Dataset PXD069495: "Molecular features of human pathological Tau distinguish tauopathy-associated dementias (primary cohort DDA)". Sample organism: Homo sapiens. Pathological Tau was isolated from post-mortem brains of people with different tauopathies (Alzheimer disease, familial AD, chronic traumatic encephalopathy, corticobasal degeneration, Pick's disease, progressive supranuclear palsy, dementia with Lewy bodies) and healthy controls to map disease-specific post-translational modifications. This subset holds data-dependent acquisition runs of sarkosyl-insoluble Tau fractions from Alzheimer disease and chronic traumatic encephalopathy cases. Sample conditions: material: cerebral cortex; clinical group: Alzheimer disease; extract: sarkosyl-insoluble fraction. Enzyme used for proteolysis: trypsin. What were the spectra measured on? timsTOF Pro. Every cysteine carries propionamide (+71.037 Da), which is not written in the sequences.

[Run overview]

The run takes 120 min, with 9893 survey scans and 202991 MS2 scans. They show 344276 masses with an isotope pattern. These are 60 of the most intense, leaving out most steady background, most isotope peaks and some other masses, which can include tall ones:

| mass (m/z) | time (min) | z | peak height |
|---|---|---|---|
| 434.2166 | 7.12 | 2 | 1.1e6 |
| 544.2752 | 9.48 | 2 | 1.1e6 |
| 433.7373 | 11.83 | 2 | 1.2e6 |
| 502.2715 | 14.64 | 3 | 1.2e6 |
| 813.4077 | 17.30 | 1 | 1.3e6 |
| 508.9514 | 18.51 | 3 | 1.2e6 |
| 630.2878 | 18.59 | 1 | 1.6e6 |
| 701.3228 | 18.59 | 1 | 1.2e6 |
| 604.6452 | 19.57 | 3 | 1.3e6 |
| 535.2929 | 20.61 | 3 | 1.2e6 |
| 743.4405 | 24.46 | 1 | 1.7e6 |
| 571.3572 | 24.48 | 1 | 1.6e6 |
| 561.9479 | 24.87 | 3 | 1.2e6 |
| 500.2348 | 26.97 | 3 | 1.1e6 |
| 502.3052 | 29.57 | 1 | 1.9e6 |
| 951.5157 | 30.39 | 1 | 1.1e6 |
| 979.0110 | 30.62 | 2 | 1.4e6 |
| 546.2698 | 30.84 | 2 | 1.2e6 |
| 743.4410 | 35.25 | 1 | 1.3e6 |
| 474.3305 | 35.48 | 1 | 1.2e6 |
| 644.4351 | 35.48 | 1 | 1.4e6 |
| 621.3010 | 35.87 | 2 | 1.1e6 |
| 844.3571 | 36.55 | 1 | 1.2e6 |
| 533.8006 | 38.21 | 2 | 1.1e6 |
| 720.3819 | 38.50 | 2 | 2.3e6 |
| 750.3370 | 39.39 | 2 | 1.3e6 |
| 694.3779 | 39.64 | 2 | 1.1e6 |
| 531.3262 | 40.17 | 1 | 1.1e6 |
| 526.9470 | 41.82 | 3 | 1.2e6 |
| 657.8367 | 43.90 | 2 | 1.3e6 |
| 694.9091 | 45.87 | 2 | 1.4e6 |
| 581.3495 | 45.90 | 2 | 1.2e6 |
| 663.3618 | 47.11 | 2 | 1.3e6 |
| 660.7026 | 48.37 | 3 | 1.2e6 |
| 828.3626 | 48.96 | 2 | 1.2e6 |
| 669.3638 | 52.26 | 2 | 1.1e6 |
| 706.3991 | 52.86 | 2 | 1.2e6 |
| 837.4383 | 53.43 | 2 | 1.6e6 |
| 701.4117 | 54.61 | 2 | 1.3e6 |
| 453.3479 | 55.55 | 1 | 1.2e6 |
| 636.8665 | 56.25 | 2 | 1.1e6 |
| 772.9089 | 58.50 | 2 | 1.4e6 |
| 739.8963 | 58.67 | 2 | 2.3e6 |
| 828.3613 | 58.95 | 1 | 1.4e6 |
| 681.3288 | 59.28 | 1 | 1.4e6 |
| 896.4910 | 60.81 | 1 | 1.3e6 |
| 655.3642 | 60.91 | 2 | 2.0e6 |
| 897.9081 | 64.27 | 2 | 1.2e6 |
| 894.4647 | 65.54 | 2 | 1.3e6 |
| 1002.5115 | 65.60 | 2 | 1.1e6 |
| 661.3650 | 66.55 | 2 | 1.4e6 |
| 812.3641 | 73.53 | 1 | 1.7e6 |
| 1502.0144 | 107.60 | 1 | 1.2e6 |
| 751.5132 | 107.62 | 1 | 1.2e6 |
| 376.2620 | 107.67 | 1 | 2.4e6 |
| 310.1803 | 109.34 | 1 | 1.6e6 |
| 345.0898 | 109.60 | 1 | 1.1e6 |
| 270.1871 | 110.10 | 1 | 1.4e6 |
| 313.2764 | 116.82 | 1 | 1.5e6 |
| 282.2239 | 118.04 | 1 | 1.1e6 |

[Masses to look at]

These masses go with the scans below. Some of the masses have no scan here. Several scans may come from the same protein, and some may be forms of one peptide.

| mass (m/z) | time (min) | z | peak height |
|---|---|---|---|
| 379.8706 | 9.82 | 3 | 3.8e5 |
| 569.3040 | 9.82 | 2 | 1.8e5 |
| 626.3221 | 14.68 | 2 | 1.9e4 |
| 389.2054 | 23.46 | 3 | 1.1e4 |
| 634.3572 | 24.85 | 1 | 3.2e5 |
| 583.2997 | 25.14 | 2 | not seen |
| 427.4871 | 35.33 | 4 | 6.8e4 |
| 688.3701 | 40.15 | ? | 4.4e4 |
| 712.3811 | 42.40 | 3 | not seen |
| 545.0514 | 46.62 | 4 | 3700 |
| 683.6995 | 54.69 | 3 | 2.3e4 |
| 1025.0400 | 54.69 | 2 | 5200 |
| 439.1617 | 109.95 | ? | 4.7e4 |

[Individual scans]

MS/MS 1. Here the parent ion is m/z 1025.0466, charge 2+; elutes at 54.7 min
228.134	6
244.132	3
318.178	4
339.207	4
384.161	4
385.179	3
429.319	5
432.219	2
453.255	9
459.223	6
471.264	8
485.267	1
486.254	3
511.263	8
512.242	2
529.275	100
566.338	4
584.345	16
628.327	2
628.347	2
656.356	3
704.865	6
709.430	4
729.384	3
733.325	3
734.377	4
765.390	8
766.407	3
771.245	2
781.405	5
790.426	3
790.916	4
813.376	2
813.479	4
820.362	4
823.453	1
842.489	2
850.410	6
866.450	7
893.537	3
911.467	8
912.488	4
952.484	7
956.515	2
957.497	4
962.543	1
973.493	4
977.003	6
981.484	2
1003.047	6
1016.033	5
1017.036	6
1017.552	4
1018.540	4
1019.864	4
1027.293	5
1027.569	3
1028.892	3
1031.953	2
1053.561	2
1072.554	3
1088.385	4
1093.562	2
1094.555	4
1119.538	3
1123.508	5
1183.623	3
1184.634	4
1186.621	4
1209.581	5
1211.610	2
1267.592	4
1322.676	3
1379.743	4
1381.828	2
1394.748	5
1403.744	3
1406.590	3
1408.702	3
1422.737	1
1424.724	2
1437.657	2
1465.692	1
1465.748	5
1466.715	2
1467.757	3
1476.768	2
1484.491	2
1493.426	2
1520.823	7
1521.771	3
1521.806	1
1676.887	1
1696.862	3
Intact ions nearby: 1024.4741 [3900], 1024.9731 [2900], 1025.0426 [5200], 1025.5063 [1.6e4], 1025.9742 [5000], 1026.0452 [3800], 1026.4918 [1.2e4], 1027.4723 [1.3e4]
Top hit: VQSK(fo)IGSLDNITHVPGGGNK (55%); alternatively VQS(fo)KIGSLDNITHVPGGGNK (30%); alternatively (fo)-VQSKIGSLDNITHVPGGGNK (5%)
The fragments leave the site open.
Protein: Microtubule-associated protein tau (MAPT, P10636)
Ions assigned under the best match:
529.275,y6
584.345,b5
471.264,b4
765.390,y8
911.467,y18²⁺
866.450,y9
1520.823,b14
704.865,y14²⁺
228.134,b2
1016.033,precursor-H2O²⁺
781.405,y16-NH3²⁺
1465.748,y15
318.178,y3
566.338,b5-H2O
1408.702,y14
244.132,y2-NH3
1183.623,b11
1403.744,b13-H2O
512.242,y6-NH3
1093.562,y11
628.347,y7
956.515,b9
432.219,y5
823.453,b8-H2O

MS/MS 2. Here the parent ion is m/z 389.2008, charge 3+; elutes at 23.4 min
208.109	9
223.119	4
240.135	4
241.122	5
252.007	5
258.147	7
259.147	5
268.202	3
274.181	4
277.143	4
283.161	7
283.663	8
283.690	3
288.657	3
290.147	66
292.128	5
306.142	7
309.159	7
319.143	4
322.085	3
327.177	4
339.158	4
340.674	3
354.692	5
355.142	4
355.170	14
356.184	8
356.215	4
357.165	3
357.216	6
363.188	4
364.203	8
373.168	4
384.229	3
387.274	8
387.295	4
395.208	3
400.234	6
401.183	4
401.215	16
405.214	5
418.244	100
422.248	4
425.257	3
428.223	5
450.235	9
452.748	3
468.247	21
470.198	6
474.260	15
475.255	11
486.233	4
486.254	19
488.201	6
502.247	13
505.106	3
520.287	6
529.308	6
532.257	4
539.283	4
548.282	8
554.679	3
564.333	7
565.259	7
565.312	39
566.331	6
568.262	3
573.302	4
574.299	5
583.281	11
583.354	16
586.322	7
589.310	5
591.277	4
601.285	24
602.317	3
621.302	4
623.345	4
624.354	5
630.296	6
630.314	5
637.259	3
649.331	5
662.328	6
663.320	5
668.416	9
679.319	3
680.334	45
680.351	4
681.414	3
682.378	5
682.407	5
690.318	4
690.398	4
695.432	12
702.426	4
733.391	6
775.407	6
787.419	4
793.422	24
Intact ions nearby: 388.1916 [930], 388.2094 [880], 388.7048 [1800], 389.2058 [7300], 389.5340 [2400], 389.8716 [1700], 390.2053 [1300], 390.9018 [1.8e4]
Top hit: (fo)-SEKLDFKDR (85%)
Protein: Microtubule-associated protein tau (MAPT, P10636)
Ions assigned:
418.244,y3
290.147,y2
680.334,y5
565.312,y4
793.422,y6
601.285,b5
468.247,b4-H2O
486.254,b4
401.215,y3-NH3
583.281,b5-H2O
548.282,y4-NH3
258.147,internal EK
283.161,y4²⁺
662.328,y5-H2O
400.234,y3-H2O
357.216,internal KLD
775.407,y6-H2O
663.320,y5-NH3
240.135,internal EK-H2O
373.168,b3
340.674,y5²⁺
452.748,y7-NH3²⁺

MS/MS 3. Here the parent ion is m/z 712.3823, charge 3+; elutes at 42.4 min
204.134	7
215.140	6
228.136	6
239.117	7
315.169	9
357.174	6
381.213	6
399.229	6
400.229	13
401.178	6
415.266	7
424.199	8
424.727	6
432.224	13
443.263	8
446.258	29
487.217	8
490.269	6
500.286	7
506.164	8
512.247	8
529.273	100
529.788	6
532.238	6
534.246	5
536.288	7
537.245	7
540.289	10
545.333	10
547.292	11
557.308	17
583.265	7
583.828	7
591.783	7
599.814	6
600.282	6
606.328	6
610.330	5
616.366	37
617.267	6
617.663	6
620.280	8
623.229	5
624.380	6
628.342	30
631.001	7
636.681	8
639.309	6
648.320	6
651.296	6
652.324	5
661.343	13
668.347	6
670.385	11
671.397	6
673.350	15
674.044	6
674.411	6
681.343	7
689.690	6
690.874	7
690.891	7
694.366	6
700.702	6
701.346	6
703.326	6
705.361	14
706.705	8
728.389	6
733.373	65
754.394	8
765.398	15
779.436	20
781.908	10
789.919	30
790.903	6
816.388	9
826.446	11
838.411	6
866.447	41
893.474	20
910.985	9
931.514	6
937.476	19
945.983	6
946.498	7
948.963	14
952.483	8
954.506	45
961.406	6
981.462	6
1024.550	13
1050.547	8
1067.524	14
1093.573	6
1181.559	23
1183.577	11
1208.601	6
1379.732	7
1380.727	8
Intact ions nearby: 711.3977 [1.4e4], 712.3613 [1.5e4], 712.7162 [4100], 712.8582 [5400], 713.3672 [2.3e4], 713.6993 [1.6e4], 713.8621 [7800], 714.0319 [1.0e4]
Top hit: VQSK(gg)IGSLDNITHVPGGGNK (90%)
Protein: Microtubule-associated protein tau (MAPT, P10636)
Ions assigned:
529.273,y6
733.373,y15²⁺
954.506,y18²⁺
866.447,y9
789.919,y16²⁺
628.342,y7
557.308,b4
765.398,y8
661.343,y13²⁺
1024.550,b9-H2O
432.224,y5
547.292,y11²⁺
670.385,b5
315.169,b3
910.985,y17²⁺
754.394,b13²⁺
443.263,internal SK(gg)I
512.247,y6-NH3
706.705,precursor-NH3³⁺
500.286,internal SK(gg)IG
490.269,y10²⁺
228.136,b2
945.983,y18-NH3²⁺
1093.573,y11
1208.601,y12
215.140,internal IT
424.727,y9-H2O²⁺

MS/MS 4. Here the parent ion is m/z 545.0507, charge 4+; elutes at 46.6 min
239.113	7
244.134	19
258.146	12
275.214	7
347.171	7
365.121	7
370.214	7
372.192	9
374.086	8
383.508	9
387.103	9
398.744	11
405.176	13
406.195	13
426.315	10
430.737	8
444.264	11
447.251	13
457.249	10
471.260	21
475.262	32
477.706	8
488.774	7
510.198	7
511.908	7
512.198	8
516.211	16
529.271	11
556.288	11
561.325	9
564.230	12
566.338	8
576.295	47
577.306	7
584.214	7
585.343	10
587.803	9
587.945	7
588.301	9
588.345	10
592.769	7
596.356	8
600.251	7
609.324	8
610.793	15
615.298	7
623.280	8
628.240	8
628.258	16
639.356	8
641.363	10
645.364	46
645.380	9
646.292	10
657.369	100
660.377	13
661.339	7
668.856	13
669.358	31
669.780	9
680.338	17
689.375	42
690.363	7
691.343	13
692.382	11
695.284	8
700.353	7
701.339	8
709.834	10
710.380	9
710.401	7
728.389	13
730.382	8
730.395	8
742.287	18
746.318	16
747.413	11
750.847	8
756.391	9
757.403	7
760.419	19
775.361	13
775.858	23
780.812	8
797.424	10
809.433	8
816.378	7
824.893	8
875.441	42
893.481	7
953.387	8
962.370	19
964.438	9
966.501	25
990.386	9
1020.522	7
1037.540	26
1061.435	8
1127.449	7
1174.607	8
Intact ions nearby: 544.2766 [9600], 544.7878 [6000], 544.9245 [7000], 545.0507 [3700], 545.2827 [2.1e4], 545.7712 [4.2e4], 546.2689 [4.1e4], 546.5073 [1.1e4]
Top hit: (fo)-VQSKIGSLDNITHVPGGGNKK (35%)
Protein: Microtubule-associated protein tau (MAPT, P10636), if the peptide is right
Ions assigned:
657.369,y7
471.260,b4
447.251,y9²⁺
668.856,y13²⁺
728.389,b7
797.424,y16²⁺
641.363,b6
710.380,b7-H2O
566.338,b5-H2O
809.433,b15²⁺
370.214,y8-NH3²⁺
488.774,y10-H2O²⁺

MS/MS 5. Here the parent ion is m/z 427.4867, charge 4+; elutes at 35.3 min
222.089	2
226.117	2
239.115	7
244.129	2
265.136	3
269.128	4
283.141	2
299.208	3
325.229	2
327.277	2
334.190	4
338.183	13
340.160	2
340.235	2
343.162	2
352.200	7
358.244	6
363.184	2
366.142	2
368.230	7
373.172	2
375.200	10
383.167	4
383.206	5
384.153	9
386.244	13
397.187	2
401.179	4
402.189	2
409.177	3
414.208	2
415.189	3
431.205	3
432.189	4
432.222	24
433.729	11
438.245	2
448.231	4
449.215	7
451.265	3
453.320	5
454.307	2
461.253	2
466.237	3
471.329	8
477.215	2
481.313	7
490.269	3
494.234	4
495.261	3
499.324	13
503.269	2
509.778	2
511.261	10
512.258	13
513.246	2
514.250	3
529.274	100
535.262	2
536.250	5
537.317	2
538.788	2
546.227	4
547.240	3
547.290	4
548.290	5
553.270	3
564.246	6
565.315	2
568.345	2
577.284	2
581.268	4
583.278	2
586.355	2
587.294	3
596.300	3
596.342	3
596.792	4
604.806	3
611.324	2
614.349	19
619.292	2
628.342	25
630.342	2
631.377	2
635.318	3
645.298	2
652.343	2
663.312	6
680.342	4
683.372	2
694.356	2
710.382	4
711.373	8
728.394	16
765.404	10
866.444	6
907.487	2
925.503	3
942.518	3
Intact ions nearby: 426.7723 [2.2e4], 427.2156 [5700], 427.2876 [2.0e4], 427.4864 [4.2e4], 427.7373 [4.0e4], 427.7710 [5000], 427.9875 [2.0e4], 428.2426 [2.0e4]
Against scan 3, this peptide measures about 428.21 Da lighter. Shared peaks include that scan's y5, y6, y7, y8, y9, y10²⁺ and y11²⁺.
Top hit: KIGSLDNITHVPGGGNK (99%)
Protein: Microtubule-associated protein tau (MAPT, P10636)
Ions assigned:
529.274,y6
628.342,y7
432.222,y5
614.349,b6
728.394,b7
338.183,internal THV
499.324,b5
386.244,b4
433.729,y9²⁺
765.404,y8
375.200,y4
471.329,a5
711.373,b7-NH3
239.115,internal TH
368.230,b4-H2O
481.313,b5-H2O
352.200,internal ITH
358.244,a4
866.444,y9
383.206,y8²⁺
710.382,b7-H2O
547.290,y11²⁺
383.167,internal PGGGN
334.190,internal HVP
415.189,y5-NH3
604.806,y12²⁺
265.136,y6²⁺
299.208,b3
925.503,b9-NH3
451.265,internal ITHV
596.342,b6-H2O
490.269,y10²⁺
942.518,b9
596.300,y12-NH3²⁺
373.172,internal GSLD
611.324,y7-NH3
586.355,a6
343.162,internal LDN
244.129,y2-NH3
652.343,y13-H2O²⁺

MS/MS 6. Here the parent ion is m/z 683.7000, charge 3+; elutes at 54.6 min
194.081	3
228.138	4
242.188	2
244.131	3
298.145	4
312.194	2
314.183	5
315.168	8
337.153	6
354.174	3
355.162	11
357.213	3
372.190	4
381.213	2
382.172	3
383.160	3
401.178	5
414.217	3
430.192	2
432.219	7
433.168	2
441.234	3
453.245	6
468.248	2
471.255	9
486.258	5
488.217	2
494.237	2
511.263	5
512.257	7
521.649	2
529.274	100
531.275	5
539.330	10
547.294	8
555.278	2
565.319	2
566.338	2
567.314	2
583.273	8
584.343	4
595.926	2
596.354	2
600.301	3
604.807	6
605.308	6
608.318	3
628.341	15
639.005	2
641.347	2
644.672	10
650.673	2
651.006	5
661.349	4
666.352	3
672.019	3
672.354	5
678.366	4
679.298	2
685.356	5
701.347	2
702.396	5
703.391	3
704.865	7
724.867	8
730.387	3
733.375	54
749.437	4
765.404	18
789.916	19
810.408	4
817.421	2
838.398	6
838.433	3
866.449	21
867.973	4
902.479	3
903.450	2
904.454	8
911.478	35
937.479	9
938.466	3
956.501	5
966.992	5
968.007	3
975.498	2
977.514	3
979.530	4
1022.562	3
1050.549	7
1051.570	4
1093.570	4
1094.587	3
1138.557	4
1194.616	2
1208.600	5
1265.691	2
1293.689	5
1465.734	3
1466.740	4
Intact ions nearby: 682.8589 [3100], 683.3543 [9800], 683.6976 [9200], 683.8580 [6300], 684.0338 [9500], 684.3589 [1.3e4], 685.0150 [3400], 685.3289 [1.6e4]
Compared with scan 3, this peptide measures about 86.05 Da lighter. The peaks in common include that scan's y8, y9, y11, y11²⁺, y12, y13²⁺, y15²⁺ and y16²⁺. Shifted by that mass, divided by the ion's charge: that scan's b4 to 471.255, b5 to 584.343, y17²⁺ to 867.973, y18²⁺ to 911.478.
Top hit: VQSK(fo)IGSLDNITHVPGGGNK (90%)
Protein: Microtubule-associated protein tau (MAPT, P10636)
Ions assigned:
529.274,y6
733.375,y15²⁺
911.478,y18²⁺
866.449,y9
789.916,y16²⁺
765.404,y8
628.341,y7
471.255,b4
315.168,b3
547.294,y11²⁺
724.867,y15-NH3²⁺
704.865,y14²⁺
432.219,y5
605.308,y12²⁺ iso1
453.245,b4-H2O
604.807,y12²⁺
956.501,b9
966.992,y19-NH3²⁺
1208.600,y12
584.343,b5
867.973,y17²⁺
1466.740,y15 iso1
372.190,internal QSK(fo)
1093.570,y11
979.530,y10
661.349,y13²⁺
228.138,b2
298.145,b3-NH3
902.479,y18-H2O²⁺
357.213,internal SK(fo)I
1465.734,y15
244.131,y2-NH3
430.192,internal SLDN
567.314,b5-NH3
975.498,y19²⁺
650.673,y19³⁺
566.338,b5-H2O

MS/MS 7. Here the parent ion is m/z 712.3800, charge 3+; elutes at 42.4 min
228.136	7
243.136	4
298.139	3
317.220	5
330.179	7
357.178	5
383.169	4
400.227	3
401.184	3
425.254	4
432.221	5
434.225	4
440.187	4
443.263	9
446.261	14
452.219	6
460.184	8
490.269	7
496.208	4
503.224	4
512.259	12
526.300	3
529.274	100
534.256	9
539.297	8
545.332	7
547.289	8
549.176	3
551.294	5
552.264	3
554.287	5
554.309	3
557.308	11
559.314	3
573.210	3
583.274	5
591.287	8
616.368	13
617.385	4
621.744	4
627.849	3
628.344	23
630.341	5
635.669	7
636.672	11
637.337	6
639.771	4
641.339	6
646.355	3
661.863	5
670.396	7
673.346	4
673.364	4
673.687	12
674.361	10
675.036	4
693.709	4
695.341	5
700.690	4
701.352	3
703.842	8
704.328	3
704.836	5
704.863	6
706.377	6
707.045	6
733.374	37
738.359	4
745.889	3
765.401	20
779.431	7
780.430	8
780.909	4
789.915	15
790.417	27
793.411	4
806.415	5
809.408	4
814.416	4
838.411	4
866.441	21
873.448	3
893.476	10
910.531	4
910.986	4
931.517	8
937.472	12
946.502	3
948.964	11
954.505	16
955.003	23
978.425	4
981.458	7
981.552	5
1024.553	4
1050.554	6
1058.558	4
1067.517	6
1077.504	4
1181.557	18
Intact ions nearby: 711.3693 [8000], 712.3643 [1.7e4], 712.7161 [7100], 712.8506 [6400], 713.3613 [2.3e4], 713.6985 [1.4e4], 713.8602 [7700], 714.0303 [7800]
The same precursor as scan 3 and at about the same time. Shared peaks include that scan's y8, y9, y10²⁺, y11²⁺, y15²⁺, y16²⁺, y17²⁺ and y18²⁺.
Top hit: VQSK(gg)IGSLDNITHVPGGGNK (90%)
Protein: Microtubule-associated protein tau (MAPT, P10636)
Ions assigned:
529.274,y6
733.374,y15²⁺
790.417,y16²⁺ iso1
955.003,y18²⁺ iso1
628.344,y7
866.441,y9
765.401,y8
954.505,y18²⁺
789.915,y16²⁺
636.672,y18³⁺
557.308,b4
443.263,internal SK(gg)I
539.297,b4-H2O
547.289,y11²⁺
670.396,b5
490.269,y10²⁺
228.136,b2
706.377,precursor-H2O³⁺
704.863,y14²⁺
432.221,y5
425.254,internal SK(gg)I-H2O
780.909,y16-H2O²⁺
910.986,y17²⁺
1024.553,b9-H2O
383.169,internal PGGGN
298.139,b3-NH3
745.889,b13-NH3²⁺

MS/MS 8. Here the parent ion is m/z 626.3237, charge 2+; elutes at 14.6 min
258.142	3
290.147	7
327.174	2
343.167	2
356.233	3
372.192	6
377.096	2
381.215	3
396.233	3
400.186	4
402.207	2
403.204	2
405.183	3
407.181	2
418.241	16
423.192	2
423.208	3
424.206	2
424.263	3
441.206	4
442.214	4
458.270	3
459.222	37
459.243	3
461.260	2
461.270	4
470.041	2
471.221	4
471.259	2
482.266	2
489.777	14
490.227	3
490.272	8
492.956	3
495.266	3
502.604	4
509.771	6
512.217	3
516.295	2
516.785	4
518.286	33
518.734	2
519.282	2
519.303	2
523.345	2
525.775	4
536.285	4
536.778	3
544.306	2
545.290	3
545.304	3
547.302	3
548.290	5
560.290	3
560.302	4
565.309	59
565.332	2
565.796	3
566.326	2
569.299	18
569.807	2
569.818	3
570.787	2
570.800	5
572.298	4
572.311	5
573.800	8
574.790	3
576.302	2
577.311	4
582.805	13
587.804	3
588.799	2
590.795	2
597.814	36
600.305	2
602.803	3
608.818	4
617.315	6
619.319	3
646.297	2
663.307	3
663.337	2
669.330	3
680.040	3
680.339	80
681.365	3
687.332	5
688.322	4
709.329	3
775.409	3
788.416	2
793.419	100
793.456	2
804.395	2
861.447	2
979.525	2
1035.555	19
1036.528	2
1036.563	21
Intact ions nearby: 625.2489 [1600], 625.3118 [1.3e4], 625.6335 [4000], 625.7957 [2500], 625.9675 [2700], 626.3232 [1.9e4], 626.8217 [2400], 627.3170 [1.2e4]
Against scan 2, the neutral mass is about 86.05 Da heavier. Recurring here: that scan's y2, y3, y4, y5 and y6. Shifted by that mass: scan 2's b3 to 459.222, b4 to 572.298, b5 to 687.332.
Top hit: SEK(gg)LDFKDR (90%)
Protein: Microtubule-associated protein tau (MAPT, P10636)
Ions assigned:
793.419,y6
680.339,y5
565.309,y4
459.222,b3
518.286,y7²⁺
1036.563,y7 iso1
1035.555,y7
418.241,y3
582.805,y8²⁺
573.800,y8-H2O²⁺
290.147,y2
617.315,precursor-H2O²⁺
509.771,y7-NH3²⁺
548.290,y4-NH3
687.332,b5
572.298,b4
441.206,b3-H2O
547.302,y4-H2O
663.307,y5-NH3
775.409,y6-H2O
669.330,b5-H2O
471.259,internal K(gg)LD
544.306,a4

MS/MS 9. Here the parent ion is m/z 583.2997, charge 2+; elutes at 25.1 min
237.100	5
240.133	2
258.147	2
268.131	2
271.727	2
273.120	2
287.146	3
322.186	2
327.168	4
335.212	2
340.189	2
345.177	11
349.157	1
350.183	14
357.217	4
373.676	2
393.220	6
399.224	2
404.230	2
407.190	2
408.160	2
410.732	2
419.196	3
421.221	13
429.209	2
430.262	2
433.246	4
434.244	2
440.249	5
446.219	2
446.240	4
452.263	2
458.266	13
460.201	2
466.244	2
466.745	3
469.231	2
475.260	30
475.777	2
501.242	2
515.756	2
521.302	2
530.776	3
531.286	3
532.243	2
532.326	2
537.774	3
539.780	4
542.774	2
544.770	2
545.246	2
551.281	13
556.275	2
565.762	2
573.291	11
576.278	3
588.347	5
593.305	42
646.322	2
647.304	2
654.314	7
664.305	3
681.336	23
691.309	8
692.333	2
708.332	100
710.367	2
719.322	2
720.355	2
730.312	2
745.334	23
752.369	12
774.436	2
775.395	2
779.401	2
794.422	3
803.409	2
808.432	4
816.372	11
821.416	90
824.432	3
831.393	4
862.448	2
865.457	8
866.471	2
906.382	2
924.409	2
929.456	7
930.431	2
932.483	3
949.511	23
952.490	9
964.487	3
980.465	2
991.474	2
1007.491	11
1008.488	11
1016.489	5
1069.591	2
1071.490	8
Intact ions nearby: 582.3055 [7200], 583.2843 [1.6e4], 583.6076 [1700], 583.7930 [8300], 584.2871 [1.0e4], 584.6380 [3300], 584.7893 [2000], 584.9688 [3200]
Compared with scan 8, the neutral mass is about 86.05 Da lighter. Shifted by that mass, divided by the ion's charge: scan 8's y7 to 949.511, y7²⁺ to 475.260, y8²⁺ to 539.780.
Top hit: SEKLDFK(fo)DR (90%)
Protein: Microtubule-associated protein tau (MAPT, P10636)
Ions assigned:
708.332,y5
821.416,y6
593.305,y4
475.260,y7²⁺
949.511,y7
458.266,b4
345.177,b3
573.291,b5
691.309,y5-NH3
440.249,b4-H2O
446.240,y3
327.168,b3-H2O
539.780,y8²⁺
419.196,internal DFK(fo)
466.745,y7-NH3²⁺
932.483,y7-NH3
287.146,b5²⁺
530.776,y8-H2O²⁺
576.278,y4-NH3
273.120,y2-NH3
429.209,y3-NH3
720.355,b6
991.474,b8
803.409,y6-H2O
240.133,internal EK-H2O
258.147,internal EK

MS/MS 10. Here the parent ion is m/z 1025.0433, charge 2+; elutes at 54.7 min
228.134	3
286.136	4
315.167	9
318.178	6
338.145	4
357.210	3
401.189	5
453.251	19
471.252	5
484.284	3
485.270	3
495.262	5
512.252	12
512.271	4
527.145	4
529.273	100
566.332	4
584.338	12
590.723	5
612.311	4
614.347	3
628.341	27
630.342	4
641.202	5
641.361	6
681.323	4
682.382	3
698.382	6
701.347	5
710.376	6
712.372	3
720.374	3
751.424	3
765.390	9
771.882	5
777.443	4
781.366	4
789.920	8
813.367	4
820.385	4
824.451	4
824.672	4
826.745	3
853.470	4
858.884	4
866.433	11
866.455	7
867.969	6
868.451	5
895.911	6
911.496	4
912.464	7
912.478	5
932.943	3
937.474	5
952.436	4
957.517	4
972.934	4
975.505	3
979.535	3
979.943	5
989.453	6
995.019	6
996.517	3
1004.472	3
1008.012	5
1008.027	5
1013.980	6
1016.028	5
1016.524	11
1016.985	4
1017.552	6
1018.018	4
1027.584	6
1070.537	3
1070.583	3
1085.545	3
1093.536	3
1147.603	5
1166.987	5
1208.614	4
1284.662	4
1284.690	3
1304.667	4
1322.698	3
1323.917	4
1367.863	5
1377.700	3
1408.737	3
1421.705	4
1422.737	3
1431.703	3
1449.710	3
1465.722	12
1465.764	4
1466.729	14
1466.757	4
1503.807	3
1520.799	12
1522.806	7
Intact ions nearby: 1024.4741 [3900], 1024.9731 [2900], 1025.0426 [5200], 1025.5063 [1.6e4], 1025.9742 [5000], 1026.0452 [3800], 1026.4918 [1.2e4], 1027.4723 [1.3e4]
The same neutral mass as scan 6, at another charge and at about the same time. Shared peaks include that scan's y8, y9, y10, y12, y15, y16²⁺, y17²⁺ and y19²⁺.
Top hit: VQSK(fo)IGSLDNITHVPGGGNK (90%)
Protein: Microtubule-associated protein tau (MAPT, P10636)
Ions assigned:
529.273,y6
628.341,y7
453.251,b4-H2O
1466.729,y15 iso1
512.252,y6-NH3
1520.799,b14
1465.722,y15
584.338,b5
1016.524,precursor-NH3²⁺
315.167,b3
765.390,y8
789.920,y16²⁺
866.455,y9
641.361,b6
867.969,y17²⁺
318.178,y3
710.376,b7-H2O
1016.028,precursor-H2O²⁺
471.252,b4
566.332,b5-H2O
1304.667,y13-NH3
1208.614,y12
824.451,b8-NH3
228.134,b2
485.270,internal QSK(fo)I
1503.807,b14-NH3
1408.737,y14
1284.690,b12
975.505,y19²⁺
979.535,y10
1070.537,b10

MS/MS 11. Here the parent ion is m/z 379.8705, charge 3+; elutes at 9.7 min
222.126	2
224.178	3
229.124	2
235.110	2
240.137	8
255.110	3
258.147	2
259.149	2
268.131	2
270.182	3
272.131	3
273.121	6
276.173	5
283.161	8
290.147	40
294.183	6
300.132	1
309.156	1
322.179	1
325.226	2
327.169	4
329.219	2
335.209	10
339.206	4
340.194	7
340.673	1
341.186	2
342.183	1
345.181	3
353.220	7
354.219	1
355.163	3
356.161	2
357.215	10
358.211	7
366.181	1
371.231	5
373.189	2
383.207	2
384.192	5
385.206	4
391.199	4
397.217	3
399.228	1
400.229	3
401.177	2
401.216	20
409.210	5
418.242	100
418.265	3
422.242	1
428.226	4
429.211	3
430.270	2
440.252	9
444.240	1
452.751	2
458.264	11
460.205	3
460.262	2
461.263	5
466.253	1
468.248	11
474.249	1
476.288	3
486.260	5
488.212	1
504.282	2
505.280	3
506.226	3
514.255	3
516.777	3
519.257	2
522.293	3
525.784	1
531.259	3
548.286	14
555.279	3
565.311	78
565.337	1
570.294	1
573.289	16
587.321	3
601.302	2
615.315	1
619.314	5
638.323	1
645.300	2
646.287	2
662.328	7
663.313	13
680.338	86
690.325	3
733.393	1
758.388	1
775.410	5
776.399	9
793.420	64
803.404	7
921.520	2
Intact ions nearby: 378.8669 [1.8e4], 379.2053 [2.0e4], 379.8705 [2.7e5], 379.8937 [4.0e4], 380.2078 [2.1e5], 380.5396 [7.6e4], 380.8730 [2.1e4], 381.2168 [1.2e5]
Against scan 2, this peptide measures about 27.99 Da lighter. Shared peaks include that scan's y2, y3, y4, y4²⁺, y5, y5²⁺ and y6. Moved by the same mass: that scan's b3 to 345.181, b4 to 458.264, b5 to 573.289.
Top hit: SEKLDFKDR (99%)
Protein: Microtubule-associated protein tau (MAPT, P10636)
Ions assigned:
418.242,y3
680.338,y5
565.311,y4
793.420,y6
290.147,y2
401.216,y3-NH3
573.289,b5
548.286,y4-NH3
663.313,y5-NH3
458.264,b4
357.215,internal KLD
776.399,y6-NH3
440.252,b4-H2O
240.137,internal EK-H2O
283.161,y4²⁺
662.328,y5-H2O
353.220,internal EKL-H2O
273.121,y2-NH3
775.410,y6-H2O
461.263,y7²⁺
486.260,internal EKLD
276.173,internal FK
371.231,internal EKL
391.199,internal DFK
327.169,b3-H2O
506.226,internal DFKD
555.279,b5-H2O
397.217,y6²⁺
345.181,b3
516.777,y8-H2O²⁺
400.229,y3-H2O
504.282,internal KLDF
452.751,y7-NH3²⁺
921.520,y7
258.147,internal EK
430.270,a4
525.784,y8²⁺
340.673,y5²⁺

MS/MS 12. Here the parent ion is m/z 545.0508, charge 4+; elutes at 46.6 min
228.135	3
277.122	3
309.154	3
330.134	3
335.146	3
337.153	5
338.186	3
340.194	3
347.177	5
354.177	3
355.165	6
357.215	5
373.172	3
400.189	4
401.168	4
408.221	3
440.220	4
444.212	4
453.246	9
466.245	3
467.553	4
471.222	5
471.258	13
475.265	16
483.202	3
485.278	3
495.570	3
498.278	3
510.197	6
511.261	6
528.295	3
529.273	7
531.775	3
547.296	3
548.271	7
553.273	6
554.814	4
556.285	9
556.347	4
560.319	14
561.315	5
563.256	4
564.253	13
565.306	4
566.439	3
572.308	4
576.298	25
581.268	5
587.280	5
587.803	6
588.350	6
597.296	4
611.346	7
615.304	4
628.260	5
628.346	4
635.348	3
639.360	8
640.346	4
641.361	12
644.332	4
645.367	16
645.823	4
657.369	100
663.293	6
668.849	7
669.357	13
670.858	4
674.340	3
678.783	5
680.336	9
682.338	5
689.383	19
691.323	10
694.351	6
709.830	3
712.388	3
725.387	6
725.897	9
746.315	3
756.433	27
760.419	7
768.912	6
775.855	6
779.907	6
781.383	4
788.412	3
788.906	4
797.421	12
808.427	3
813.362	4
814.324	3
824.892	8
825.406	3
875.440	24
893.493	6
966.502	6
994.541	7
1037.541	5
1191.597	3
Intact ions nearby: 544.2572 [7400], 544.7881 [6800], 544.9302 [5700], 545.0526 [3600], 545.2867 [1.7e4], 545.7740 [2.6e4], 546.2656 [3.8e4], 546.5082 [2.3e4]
Top hit: VQSK(fo)IGSLDNITHVPGGGNKK (45%); alternatively (fo)-VQSKIGSLDNITHVPGGGNKK (35%); alternatively VQS(fo)KIGSLDNITHVPGGGNKK (10%)
The fragments leave the site open.
Protein: Microtubule-associated protein tau (MAPT, P10636)
Ions assigned under the best match:
657.369,y7
756.433,y8
560.319,y6
471.258,b4
641.361,b6
797.421,y16²⁺
453.246,b4-H2O
668.849,y13²⁺
994.541,y10
611.346,y12²⁺
511.261,internal PGGGNK
966.502,y19-H2O²⁺
893.493,y9
725.387,y14²⁺
768.912,y15²⁺
357.215,internal SK(fo)I
788.906,y16-NH3²⁺
640.346,y7-NH3
444.212,internal DNIT
228.135,b2
373.172,internal GSLD
466.245,internal NITH
788.412,y16-H2O²⁺

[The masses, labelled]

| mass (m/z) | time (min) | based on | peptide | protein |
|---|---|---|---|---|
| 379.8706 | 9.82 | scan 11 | SEKLDFKDR | MAPT |
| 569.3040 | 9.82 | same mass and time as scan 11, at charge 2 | SEKLDFKDR | MAPT |
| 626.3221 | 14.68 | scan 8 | SEK(gg)LDFKDR | MAPT |
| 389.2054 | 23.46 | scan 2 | (fo)-SEKLDFKDR | MAPT |
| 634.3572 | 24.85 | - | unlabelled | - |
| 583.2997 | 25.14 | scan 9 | SEKLDFK(fo)DR | MAPT |
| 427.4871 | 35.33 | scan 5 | KIGSLDNITHVPGGGNK | MAPT |
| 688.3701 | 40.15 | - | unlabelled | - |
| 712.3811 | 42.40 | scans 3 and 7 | VQSK(gg)IGSLDNITHVPGGGNK | MAPT |
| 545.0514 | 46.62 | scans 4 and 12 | VQSK(fo)IGSLDNITHVPGGGNKK (site uncertain) | MAPT |
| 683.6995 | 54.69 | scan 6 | VQSK(fo)IGSLDNITHVPGGGNK | MAPT |
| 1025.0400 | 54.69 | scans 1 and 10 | VQSK(fo)IGSLDNITHVPGGGNK | MAPT |
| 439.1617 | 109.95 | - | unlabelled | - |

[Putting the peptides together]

- Scans 1, 2, 3, 5, 6, 7, 8, 9, 10, 11 and 12: 4 peptides of Microtubule-associated protein tau (MAPT, P10636). These scans cover residues 658-687 of its 758 residues. Scan 4 may belong here too.